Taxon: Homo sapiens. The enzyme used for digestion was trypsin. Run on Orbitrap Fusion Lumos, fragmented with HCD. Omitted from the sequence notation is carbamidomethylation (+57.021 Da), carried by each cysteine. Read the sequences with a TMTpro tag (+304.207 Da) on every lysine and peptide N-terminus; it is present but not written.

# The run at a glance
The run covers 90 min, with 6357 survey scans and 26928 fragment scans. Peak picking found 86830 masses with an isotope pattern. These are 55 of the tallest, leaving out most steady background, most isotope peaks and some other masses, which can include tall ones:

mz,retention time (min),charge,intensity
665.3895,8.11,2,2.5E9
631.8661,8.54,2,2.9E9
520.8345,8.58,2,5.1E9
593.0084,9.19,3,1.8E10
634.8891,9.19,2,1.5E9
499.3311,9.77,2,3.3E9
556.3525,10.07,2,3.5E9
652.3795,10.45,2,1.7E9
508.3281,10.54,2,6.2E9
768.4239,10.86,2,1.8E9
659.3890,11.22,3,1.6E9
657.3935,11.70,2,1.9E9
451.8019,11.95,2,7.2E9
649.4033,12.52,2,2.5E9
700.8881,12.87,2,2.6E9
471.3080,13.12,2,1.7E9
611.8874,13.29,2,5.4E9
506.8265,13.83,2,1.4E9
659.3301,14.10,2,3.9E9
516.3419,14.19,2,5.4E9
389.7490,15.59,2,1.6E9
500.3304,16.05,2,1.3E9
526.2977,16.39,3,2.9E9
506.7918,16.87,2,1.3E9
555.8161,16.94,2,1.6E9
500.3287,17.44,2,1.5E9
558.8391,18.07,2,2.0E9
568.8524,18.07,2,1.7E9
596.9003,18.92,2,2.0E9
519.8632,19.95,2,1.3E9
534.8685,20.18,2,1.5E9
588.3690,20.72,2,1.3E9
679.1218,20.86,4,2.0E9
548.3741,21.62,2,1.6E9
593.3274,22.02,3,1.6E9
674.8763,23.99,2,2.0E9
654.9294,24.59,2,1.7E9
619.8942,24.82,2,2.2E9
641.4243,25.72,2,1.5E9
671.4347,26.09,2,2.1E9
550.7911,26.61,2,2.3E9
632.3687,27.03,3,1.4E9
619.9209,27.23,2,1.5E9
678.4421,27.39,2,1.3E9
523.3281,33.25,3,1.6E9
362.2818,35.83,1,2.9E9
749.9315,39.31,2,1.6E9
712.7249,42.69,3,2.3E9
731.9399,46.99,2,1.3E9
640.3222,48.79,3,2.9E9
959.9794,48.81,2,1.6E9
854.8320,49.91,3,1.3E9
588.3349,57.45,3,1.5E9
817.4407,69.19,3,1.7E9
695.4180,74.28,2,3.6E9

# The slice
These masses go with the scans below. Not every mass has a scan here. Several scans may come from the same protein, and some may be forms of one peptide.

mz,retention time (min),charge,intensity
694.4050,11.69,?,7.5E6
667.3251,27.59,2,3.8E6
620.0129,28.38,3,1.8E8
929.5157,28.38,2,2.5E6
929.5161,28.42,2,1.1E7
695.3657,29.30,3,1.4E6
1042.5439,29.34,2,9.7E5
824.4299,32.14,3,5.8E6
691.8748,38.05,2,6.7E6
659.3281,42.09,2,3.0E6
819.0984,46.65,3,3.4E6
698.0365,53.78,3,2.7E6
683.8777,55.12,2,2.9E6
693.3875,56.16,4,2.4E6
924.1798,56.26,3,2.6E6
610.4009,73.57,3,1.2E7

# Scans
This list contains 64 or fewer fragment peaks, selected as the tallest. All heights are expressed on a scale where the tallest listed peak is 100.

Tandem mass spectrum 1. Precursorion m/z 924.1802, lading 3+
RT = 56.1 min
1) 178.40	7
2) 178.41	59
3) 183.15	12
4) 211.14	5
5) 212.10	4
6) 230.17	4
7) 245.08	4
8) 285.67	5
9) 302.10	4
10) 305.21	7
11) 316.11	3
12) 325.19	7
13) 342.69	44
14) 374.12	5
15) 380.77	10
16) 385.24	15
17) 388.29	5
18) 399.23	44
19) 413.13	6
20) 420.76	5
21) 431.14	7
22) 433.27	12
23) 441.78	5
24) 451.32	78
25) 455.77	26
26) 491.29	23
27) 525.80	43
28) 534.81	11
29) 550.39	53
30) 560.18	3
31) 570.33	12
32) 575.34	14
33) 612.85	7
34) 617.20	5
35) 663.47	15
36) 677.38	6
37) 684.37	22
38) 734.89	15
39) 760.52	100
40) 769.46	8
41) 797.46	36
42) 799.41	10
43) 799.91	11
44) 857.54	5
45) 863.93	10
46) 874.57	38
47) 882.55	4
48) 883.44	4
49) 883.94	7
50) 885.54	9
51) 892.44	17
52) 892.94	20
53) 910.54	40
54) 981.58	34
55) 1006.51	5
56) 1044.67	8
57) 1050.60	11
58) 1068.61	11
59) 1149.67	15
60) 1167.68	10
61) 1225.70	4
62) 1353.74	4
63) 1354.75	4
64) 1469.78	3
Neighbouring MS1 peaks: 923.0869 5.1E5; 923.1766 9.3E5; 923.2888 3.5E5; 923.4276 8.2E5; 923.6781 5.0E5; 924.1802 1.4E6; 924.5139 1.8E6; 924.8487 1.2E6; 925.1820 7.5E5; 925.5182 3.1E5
Candidates, best first:
1. QHNILASVGEDEEGINPLVK (high, 99%)
Fragment matches:
* 183.15 = int. PL-28
* 211.14 = int. PL
* 212.10 = int. NP
* 245.08 = int. ED
* 285.67 = b2(2+)
* 302.10 = int. GED
* 305.21 = tag ion
* 316.11 = int. EEG
* 325.19 = int. INP
* 342.69 = b3(2+)
* 374.12 = int. EDE
* 380.77 = y4(2+)
* 399.23 = b4(2+)
* 431.14 = int. GEDE
* 433.27 = b1
* 451.32 = y1
* 455.77 = b5(2+)
* 491.29 = b6(2+)
* 525.80 = b7-18(2+)
* 534.81 = b7(2+)
* 550.39 = y2
* 570.33 = b2
* 575.34 = b8-18(2+)
* 612.85 = b9(2+)
* 663.47 = y3
* 677.38 = b10(2+)
* 684.37 = b3
* 734.89 = b11(2+)
* 760.52 = y4
* 769.46 = a4
* 797.46 = b4
* 799.41 = b12(2+)
* 799.91 = b12(2+) 13C
* 857.54 = y5-17
* 863.93 = b13(2+)
* 874.57 = y5
* 882.55 = a5
* 883.44 = b14-18(2+)
* 883.94 = b14-18(2+) 13C
* 892.44 = b14(2+)
* 892.94 = b14(2+) 13C
* 910.54 = b5
* 981.58 = b6
* 1044.67 = y7
* 1050.60 = b7-18
* 1068.61 = b7
* 1149.67 = b8-18
* 1167.68 = b8
* 1353.74 = b10
* 1354.75 = b10 13C

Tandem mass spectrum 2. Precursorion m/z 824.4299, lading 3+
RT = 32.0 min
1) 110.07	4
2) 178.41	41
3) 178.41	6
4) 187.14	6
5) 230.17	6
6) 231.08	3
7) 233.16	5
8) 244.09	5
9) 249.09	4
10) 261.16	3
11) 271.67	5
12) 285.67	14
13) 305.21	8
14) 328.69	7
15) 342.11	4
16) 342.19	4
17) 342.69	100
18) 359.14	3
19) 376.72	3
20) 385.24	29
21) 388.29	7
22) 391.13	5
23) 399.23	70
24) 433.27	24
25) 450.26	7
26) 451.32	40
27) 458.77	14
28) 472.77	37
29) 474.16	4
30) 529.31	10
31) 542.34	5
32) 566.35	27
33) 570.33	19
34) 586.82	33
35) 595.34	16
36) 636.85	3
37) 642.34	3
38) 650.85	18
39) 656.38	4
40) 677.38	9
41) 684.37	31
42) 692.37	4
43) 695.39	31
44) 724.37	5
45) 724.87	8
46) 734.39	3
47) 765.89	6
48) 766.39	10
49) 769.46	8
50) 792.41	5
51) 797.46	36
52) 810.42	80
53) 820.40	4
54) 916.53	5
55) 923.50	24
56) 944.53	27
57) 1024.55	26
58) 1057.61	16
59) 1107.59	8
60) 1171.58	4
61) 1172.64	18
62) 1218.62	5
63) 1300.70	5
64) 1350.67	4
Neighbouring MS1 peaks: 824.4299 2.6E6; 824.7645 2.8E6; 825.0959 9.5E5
Candidates, best first:
1. QHNIFLDQM[+15.9949]TIDEDK (high, 99%)
Fragment matches:
* 110.07 = H immonium
* 231.08 = int. M[+15.9949]T-18
* 233.16 = int. IF-28
* 244.09 = int. DQ
* 249.09 = int. M[+15.9949]T
* 261.16 = int. IF
* 285.67 = b2(2+)
* 305.21 = tag ion
* 342.69 = b3(2+)
* 391.13 = int. DQM[+15.9949]
* 399.23 = b4(2+)
* 433.27 = b1
* 451.32 = y1
* 472.77 = b5(2+)
* 529.31 = b6(2+)
* 542.34 = a2
* 566.35 = y2
* 570.33 = b2
* 586.82 = b7(2+)
* 642.34 = b8-17(2+)
* 650.85 = b8(2+)
* 656.38 = a3
* 677.38 = y3-18
* 684.37 = b3
* 695.39 = y3
* 724.37 = b9(2+)
* 724.87 = b9(2+) 13C
* 765.89 = b10-18(2+)
* 766.39 = b10-18(2+) 13C
* 769.46 = a4
* 792.41 = y4-18
* 797.46 = b4
* 810.42 = y4
* 916.53 = a5
* 923.50 = y5
* 944.53 = b5
* 1024.55 = y6
* 1057.61 = b6
* 1107.59 = y7-64
* 1171.58 = y7
* 1172.64 = b7
* 1300.70 = b8
* 1350.67 = y9-64

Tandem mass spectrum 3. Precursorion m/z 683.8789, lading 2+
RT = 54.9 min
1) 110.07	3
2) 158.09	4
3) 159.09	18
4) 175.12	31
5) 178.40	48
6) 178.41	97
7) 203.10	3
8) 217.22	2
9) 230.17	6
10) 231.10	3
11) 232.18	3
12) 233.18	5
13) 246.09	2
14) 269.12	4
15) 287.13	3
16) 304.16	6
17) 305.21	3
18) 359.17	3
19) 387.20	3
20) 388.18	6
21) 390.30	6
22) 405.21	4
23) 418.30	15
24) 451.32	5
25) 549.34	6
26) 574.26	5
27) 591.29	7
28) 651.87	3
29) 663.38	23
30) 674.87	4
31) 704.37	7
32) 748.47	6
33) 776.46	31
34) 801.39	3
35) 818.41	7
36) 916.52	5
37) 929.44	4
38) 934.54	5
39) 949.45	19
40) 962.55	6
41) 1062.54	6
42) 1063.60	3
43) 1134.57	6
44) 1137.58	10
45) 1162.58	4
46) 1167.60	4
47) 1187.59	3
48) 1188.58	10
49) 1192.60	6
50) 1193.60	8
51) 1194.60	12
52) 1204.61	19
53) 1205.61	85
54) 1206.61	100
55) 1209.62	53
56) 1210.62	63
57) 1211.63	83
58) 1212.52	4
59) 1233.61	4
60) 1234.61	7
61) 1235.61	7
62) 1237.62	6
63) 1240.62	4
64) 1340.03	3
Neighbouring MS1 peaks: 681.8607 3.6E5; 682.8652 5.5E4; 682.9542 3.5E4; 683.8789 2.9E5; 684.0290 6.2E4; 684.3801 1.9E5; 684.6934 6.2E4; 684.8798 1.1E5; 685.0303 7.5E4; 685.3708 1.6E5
Candidates, best first:
1. LMNLWTER (high, 99%)
Fragment matches:
* 158.09 = y1-17
* 159.09 = W immonium
* 175.12 = y1
* 287.13 = y2-17
* 304.16 = y2
* 305.21 = tag ion
* 359.17 = int. MNL
* 387.20 = y3-18
* 388.18 = y3-17
* 390.30 = a1
* 405.21 = y3
* 418.30 = b1
* 549.34 = b2
* 574.26 = y4-17
* 591.29 = y4
* 663.38 = b3
* 674.87 = precursor-18(2+)
* 704.37 = y5
* 748.47 = a4
* 776.46 = b4
* 801.39 = y6-17
* 818.41 = y6
* 934.54 = a5
* 949.45 = y7
* 962.55 = b5

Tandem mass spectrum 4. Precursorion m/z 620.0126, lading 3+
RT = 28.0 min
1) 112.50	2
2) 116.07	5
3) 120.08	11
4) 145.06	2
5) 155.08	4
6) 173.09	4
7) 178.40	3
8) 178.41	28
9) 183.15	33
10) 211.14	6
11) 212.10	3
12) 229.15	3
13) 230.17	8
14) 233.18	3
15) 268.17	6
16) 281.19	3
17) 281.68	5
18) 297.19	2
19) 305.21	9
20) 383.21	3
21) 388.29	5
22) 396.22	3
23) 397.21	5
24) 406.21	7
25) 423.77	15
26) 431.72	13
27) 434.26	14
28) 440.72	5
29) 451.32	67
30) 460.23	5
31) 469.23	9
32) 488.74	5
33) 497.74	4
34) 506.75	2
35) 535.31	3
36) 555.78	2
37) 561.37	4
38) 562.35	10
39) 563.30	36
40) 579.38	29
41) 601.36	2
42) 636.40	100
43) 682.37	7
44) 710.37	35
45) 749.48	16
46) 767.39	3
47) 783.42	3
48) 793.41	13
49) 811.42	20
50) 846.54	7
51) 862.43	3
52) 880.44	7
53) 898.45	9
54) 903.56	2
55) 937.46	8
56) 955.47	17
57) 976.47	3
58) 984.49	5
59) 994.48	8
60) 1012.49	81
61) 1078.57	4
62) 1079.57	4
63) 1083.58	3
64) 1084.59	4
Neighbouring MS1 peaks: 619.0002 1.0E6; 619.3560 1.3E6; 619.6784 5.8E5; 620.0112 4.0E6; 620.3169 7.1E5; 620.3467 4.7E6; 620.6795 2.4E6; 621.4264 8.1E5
Candidates, best first:
1. EEFTSGGPLGQK (high, 99%)
Fragment matches:
* 120.08 = F immonium
* 145.06 = int. SG
* 155.08 = int. GP
* 183.15 = int. PL-28
* 211.14 = int. PL
* 212.10 = int. GGP
* 268.17 = int. GPL
* 281.68 = y2-17(2+)
* 305.21 = tag ion
* 396.22 = int. PLGQ
* 423.77 = y5(2+)
* 434.26 = b1
* 451.32 = y1
* 535.31 = a2
* 561.37 = y2-18
* 562.35 = y2-17
* 563.30 = b2
* 579.38 = y2
* 636.40 = y3
* 682.37 = a3
* 710.37 = b3
* 749.48 = y4
* 783.42 = a4
* 793.41 = b4-18
* 811.42 = b4
* 846.54 = y5
* 880.44 = b5-18
* 898.45 = b5
* 903.56 = y6
* 937.46 = b6-18
* 955.47 = b6
* 984.49 = a7
* 994.48 = b7-18
* 1012.49 = b7

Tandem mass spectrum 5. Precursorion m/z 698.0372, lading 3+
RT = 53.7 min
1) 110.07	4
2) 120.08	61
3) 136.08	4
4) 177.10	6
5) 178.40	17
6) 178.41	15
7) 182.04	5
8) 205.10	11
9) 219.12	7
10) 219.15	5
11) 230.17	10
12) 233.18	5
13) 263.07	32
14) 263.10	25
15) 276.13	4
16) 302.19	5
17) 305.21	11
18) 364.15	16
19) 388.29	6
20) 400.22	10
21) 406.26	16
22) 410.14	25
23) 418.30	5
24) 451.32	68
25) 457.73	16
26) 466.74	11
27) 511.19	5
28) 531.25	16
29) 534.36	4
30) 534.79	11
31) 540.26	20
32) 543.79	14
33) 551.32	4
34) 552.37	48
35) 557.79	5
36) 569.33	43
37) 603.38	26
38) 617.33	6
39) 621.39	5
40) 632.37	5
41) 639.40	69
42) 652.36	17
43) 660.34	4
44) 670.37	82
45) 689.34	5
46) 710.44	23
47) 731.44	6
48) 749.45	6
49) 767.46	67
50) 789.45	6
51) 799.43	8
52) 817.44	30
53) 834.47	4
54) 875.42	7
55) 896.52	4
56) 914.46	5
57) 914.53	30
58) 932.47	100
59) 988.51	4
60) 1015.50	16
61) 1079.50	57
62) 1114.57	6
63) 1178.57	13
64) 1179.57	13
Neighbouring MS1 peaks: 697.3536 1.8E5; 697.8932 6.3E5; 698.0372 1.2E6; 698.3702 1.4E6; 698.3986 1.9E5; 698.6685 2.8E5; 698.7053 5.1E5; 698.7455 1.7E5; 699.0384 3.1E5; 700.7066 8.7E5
Candidates, best first:
1. TYTFDM[+15.9949]VFGASTK (high, 99%)
Fragment matches:
* 120.08 = F immonium
* 136.08 = Y immonium
* 177.10 = int. FG-28
* 205.10 = int. FG
* 263.07 = int. DM[+15.9949]
* 263.10 = int. FD
* 276.13 = int. FGA
* 305.21 = tag ion
* 364.15 = int. TFD
* 406.26 = b1
* 410.14 = int. FDM[+15.9949]
* 451.32 = y1
* 511.19 = int. TFDM[+15.9949]
* 534.36 = y2-18
* 551.32 = b2-18
* 552.37 = y2
* 569.33 = b2
* 621.39 = y3-18
* 639.40 = y3
* 652.36 = b3-18
* 670.37 = b3
* 710.44 = y4
* 749.45 = y5-18
* 767.46 = y5
* 789.45 = a4
* 799.43 = b4-18
* 817.44 = b4
* 896.52 = y6-18
* 914.46 = b5-18
* 914.53 = y6
* 932.47 = b5
* 1015.50 = b6-64
* 1079.50 = b6
* 1114.57 = b7-64
* 1178.57 = b7
* 1179.57 = b7 13C

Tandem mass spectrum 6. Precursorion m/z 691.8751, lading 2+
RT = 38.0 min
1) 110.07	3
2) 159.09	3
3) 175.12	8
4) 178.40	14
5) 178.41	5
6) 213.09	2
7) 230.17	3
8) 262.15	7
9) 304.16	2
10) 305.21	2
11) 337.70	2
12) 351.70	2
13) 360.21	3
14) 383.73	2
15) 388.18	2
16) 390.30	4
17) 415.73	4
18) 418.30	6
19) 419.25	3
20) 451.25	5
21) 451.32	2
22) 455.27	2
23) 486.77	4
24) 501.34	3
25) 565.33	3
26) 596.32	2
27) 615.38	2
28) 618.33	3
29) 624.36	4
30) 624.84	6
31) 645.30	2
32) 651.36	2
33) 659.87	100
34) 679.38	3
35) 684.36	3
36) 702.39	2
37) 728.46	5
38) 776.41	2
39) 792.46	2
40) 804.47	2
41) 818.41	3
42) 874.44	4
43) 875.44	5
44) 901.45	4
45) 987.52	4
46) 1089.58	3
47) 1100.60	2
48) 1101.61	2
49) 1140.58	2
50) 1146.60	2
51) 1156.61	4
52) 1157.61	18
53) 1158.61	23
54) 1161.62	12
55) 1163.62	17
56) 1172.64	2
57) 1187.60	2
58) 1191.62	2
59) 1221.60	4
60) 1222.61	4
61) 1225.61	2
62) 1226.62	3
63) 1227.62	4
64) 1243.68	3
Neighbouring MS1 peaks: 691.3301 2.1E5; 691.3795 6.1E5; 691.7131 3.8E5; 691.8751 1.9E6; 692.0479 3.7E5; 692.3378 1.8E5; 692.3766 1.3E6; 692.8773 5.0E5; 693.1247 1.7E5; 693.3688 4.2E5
Relative to scan 3, this peptide measures about 15.99 Da heavier. The peaks in common include that scan's b1, y1, y2 and y6. Shifted by that mass: that scan's b2 to 565.33, b3 to 679.38, b4 to 792.46.
Candidates, best first:
1. LM[+15.9949]NLWTER (fairly high, 90%)
Fragment matches:
* 159.09 = W immonium
* 175.12 = y1
* 304.16 = y2
* 305.21 = tag ion
* 388.18 = y3-17
* 390.30 = a1
* 418.30 = b1
* 501.34 = b2-64
* 565.33 = b2
* 615.38 = b3-64
* 659.87 = precursor-64(2+)
* 679.38 = b3
* 728.46 = b4-64
* 792.46 = b4
* 818.41 = y6
* 901.45 = y7-64

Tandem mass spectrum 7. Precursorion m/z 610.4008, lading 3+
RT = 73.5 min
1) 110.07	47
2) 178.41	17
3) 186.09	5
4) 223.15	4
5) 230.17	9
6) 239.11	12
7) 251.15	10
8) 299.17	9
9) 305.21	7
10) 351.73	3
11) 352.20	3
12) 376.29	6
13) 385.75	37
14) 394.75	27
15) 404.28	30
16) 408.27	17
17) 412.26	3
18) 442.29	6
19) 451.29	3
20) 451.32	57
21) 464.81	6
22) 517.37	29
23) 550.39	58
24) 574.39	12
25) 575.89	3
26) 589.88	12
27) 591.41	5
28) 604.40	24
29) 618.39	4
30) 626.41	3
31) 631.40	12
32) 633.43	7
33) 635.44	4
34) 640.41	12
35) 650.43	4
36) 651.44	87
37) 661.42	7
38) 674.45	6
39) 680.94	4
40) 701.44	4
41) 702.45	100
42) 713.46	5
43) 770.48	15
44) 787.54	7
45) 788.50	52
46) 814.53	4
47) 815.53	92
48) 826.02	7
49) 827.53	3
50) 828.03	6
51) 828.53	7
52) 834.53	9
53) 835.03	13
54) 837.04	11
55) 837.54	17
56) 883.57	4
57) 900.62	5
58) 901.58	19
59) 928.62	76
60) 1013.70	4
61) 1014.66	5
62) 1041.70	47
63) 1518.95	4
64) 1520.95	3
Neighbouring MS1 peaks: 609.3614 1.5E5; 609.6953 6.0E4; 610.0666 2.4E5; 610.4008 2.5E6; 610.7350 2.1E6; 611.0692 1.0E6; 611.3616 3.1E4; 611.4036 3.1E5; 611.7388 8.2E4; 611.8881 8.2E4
Candidates, best first:
1. VIGQLLLHTVK (high, 99%)
Fragment matches:
* 110.07 = H immonium
* 186.09 = int. GQ
* 223.15 = int. LH-28
* 239.11 = int. HT
* 251.15 = int. LH
* 299.17 = int. IGQ
* 305.21 = tag ion
* 352.20 = int. LHT
* 376.29 = a1
* 385.75 = y4-18(2+)
* 394.75 = y4(2+)
* 404.28 = b1
* 412.26 = int. IGQL
* 442.29 = y5-18(2+)
* 451.29 = y5(2+)
* 451.32 = y1
* 517.37 = b2
* 550.39 = y2
* 574.39 = b3
* 589.88 = b8(2+)
* 604.40 = precursor-18(3+)
* 631.40 = b9-18(2+)
* 633.43 = y3-18
* 640.41 = b9(2+)
* 651.44 = y3
* 674.45 = a4
* 680.94 = b10-18(2+)
* 702.45 = b4
* 713.46 = y10(2+)
* 770.48 = y4-18
* 787.54 = a5
* 788.50 = y4
* 815.53 = b5
* 883.57 = y5-18
* 900.62 = a6
* 901.58 = y5
* 928.62 = b6
* 1013.70 = a7
* 1014.66 = y6
* 1041.70 = b7

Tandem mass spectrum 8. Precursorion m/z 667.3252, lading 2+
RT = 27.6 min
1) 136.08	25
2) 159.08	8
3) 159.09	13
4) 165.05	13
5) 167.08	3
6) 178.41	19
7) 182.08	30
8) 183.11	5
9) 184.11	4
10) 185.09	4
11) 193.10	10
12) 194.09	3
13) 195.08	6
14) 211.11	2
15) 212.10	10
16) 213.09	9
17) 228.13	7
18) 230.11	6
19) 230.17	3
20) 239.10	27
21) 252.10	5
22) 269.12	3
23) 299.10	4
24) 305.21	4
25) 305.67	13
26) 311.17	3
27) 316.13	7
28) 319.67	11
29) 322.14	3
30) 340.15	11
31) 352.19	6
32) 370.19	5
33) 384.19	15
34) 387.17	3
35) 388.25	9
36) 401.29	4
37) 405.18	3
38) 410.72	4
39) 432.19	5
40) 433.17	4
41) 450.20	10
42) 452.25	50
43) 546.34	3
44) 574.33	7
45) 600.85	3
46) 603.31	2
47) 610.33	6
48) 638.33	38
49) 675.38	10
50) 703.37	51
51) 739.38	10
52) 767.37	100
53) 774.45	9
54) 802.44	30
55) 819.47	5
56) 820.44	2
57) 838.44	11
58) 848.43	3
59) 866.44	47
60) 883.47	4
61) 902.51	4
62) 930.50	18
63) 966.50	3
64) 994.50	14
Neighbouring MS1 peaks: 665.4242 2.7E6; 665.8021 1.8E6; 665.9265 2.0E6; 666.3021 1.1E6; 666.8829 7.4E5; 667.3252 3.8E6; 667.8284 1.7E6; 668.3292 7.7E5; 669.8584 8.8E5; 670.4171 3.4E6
Candidates, best first:
1. M[+15.9949]WEVQTGY (high, 99%)
Fragment matches:
* 136.08 = Y immonium
* 159.08 = int. TG
* 159.09 = W immonium
* 182.08 = y1
* 212.10 = int. QT-18
* 228.13 = int. VQ
* 230.11 = int. QT
* 239.10 = y2
* 305.21 = tag ion
* 316.13 = int. WE
* 322.14 = y3-18
* 340.15 = y3
* 450.20 = y4-18
* 452.25 = b1
* 574.33 = b2-64
* 610.33 = a2
* 638.33 = b2
* 703.37 = b3-64
* 739.38 = a3
* 767.37 = b3
* 802.44 = b4-64
* 838.44 = a4
* 848.43 = b4-18
* 866.44 = b4
* 930.50 = b5-64
* 966.50 = a5
* 994.50 = b5

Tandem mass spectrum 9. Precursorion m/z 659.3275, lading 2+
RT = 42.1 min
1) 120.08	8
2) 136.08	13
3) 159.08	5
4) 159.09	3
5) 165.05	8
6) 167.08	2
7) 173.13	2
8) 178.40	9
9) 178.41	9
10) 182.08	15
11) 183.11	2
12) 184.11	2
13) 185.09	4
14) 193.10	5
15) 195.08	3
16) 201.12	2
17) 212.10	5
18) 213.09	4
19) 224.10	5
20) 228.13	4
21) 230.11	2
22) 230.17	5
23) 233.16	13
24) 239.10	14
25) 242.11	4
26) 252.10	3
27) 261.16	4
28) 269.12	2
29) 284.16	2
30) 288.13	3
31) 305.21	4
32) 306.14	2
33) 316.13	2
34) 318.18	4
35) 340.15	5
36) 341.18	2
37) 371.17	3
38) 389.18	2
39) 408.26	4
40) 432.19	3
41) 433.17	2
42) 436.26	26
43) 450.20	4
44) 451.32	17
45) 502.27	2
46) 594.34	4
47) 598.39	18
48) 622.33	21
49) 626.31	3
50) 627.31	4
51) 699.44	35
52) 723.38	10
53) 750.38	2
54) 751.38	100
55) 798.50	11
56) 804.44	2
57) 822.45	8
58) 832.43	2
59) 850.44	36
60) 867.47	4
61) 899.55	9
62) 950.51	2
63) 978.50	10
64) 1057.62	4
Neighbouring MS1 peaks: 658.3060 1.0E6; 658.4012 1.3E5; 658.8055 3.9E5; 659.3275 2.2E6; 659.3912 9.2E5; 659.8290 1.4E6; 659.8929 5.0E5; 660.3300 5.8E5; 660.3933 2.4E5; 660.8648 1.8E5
Relative to scan 8, the neutral mass is about 16.00 Da lighter. Shared peaks include scan 8's y1, y2 and y3. Moved by the same mass: scan 8's b1 to 436.26, b2 to 622.33, b3 to 751.38, b4 to 850.44, b5 to 978.50.
Candidates, best first:
1. MWEVQTGY (high, 99%)
Fragment matches:
* 136.08 = Y immonium
* 159.08 = int. TG
* 159.09 = W immonium
* 182.08 = y1
* 212.10 = int. QT-18
* 228.13 = int. VQ
* 230.11 = int. QT
* 239.10 = y2
* 288.13 = int. WE-28
* 305.21 = tag ion
* 316.13 = int. WE
* 340.15 = y3
* 408.26 = a1
* 436.26 = b1
* 450.20 = y4-18
* 594.34 = a2
* 622.33 = b2
* 723.38 = a3
* 751.38 = b3
* 822.45 = a4
* 832.43 = b4-18
* 850.44 = b4
* 950.51 = a5
* 978.50 = b5

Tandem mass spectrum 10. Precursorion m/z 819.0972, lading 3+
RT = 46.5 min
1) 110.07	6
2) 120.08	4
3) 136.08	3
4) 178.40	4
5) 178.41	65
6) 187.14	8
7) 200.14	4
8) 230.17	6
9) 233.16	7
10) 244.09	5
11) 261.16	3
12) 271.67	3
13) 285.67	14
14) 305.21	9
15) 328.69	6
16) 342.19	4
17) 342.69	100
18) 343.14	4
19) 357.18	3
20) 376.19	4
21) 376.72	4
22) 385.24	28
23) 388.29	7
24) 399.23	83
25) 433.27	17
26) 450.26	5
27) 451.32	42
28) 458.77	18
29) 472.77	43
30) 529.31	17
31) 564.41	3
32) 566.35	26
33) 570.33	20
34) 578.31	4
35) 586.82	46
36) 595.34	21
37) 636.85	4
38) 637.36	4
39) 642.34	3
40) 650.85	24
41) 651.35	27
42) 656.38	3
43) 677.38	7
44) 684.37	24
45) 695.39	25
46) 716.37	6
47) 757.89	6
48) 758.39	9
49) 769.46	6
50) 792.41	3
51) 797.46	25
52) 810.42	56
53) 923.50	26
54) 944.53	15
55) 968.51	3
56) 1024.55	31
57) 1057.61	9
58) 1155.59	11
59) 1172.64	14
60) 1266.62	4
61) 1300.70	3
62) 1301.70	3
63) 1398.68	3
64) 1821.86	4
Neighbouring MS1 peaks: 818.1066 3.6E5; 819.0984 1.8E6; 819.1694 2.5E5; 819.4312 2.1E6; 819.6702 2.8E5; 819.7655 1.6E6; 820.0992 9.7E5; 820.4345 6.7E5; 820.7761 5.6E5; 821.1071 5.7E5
Relative to scan 2, this peptide measures about 16.00 Da lighter. Recurring here: that scan's b8, b8(2+), y1, y2, y3, y4, y5 and y6. Moved by the same mass, divided by the ion's charge: that scan's b9(2+) to 716.37, y7 to 1155.59.
Candidates, best first:
1. QHNIFLDQMTIDEDK (high, 99%)
Fragment matches:
* 110.07 = H immonium
* 120.08 = F immonium
* 233.16 = int. IF-28
* 244.09 = int. DQ
* 261.16 = int. IF
* 285.67 = b2(2+)
* 305.21 = tag ion
* 342.69 = b3(2+)
* 357.18 = int. LDQ
* 376.19 = int. FLD
* 399.23 = b4(2+)
* 433.27 = b1
* 451.32 = y1
* 472.77 = b5(2+)
* 529.31 = b6(2+)
* 566.35 = y2
* 570.33 = b2
* 578.31 = b7-17(2+)
* 586.82 = b7(2+)
* 642.34 = b8-17(2+)
* 650.85 = b8(2+)
* 651.35 = b8(2+) 13C
* 656.38 = a3
* 677.38 = y3-18
* 684.37 = b3
* 695.39 = y3
* 716.37 = b9(2+)
* 757.89 = b10-18(2+)
* 758.39 = b10-18(2+) 13C
* 769.46 = a4
* 792.41 = y4-18
* 797.46 = b4
* 810.42 = y4
* 923.50 = y5
* 944.53 = b5
* 1024.55 = y6
* 1057.61 = b6
* 1155.59 = y7
* 1172.64 = b7
* 1266.62 = y8-17
* 1300.70 = b8
* 1301.70 = b8 13C
* 1398.68 = y9

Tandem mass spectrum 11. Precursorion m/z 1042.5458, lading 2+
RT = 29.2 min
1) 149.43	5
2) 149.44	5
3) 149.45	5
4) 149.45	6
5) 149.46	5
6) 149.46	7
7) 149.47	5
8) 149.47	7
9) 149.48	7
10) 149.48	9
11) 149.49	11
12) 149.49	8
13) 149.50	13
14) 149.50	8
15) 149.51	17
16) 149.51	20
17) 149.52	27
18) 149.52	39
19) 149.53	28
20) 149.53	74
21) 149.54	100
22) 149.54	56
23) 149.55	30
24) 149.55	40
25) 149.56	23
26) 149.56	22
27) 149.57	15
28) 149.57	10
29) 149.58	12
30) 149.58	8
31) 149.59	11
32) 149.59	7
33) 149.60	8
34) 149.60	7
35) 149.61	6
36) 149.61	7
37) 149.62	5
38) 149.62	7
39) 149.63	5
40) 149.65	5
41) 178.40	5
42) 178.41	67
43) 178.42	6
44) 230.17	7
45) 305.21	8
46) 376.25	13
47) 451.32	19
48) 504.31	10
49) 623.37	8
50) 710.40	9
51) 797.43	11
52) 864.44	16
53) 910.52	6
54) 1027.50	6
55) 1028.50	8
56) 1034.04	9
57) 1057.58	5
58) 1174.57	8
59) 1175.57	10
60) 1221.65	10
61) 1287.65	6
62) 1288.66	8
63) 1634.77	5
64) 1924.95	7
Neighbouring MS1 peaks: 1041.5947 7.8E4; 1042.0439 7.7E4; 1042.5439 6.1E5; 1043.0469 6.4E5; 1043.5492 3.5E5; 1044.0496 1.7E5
Candidates, best first:
1. AQGSTDYFLSSGDK (fairly high, 90%)
Fragment matches:
* 305.21 = tag ion
* 376.25 = b1
* 451.32 = y1
* 504.31 = b2
* 623.37 = y3
* 710.40 = y4
* 797.43 = y5
* 864.44 = b6
* 910.52 = y6
* 1027.50 = b7
* 1028.50 = b7 13C
* 1034.04 = precursor-17(2+)
* 1057.58 = y7
* 1174.57 = b8
* 1175.57 = b8 13C
* 1287.65 = b9
* 1288.66 = b9 13C

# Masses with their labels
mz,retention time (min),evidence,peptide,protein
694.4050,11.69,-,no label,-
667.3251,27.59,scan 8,M[+15.9949]WEVQTGY,PAFAH1B1
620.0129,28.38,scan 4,EEFTSGGPLGQK,PAFAH1B1
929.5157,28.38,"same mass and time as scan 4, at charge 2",EEFTSGGPLGQK,PAFAH1B1
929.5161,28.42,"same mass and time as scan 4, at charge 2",EEFTSGGPLGQK,PAFAH1B1
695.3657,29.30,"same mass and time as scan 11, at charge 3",AQGSTDYFLSSGDK,PHYHD1
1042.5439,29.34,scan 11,AQGSTDYFLSSGDK,PHYHD1
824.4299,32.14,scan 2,QHNIFLDQM[+15.9949]TIDEDK,KIF11
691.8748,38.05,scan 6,LM[+15.9949]NLWTER,KIF11
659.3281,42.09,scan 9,MWEVQTGY,PAFAH1B1
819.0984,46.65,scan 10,QHNIFLDQMTIDEDK,KIF11
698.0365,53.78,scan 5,TYTFDM[+15.9949]VFGASTK,KIF11
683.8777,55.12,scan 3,LMNLWTER,KIF11
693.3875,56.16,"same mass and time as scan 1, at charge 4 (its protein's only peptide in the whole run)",QHNILASVGEDEEGINPLVK,VPS11 (rests on one peptide)
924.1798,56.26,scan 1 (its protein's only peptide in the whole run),QHNILASVGEDEEGINPLVK,VPS11 (rests on one peptide)
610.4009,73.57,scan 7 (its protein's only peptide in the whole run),VIGQLLLHTVK,RNF149 (rests on one peptide)

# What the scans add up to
- Scans 2, 3, 5, 6 and 10: 3 peptides of Kinesin-like protein KIF11 (KIF11, P52732). These scans cover residues 65-77, 725-732 and 876-890 of its 1056 residues.
- Scans 4, 8 and 9: 2 peptides of Platelet-activating factor acetylhydrolase IB subunit beta (PAFAH1B1, P43034). These scans cover residues 77-88 and 218-225 of its 410 residues.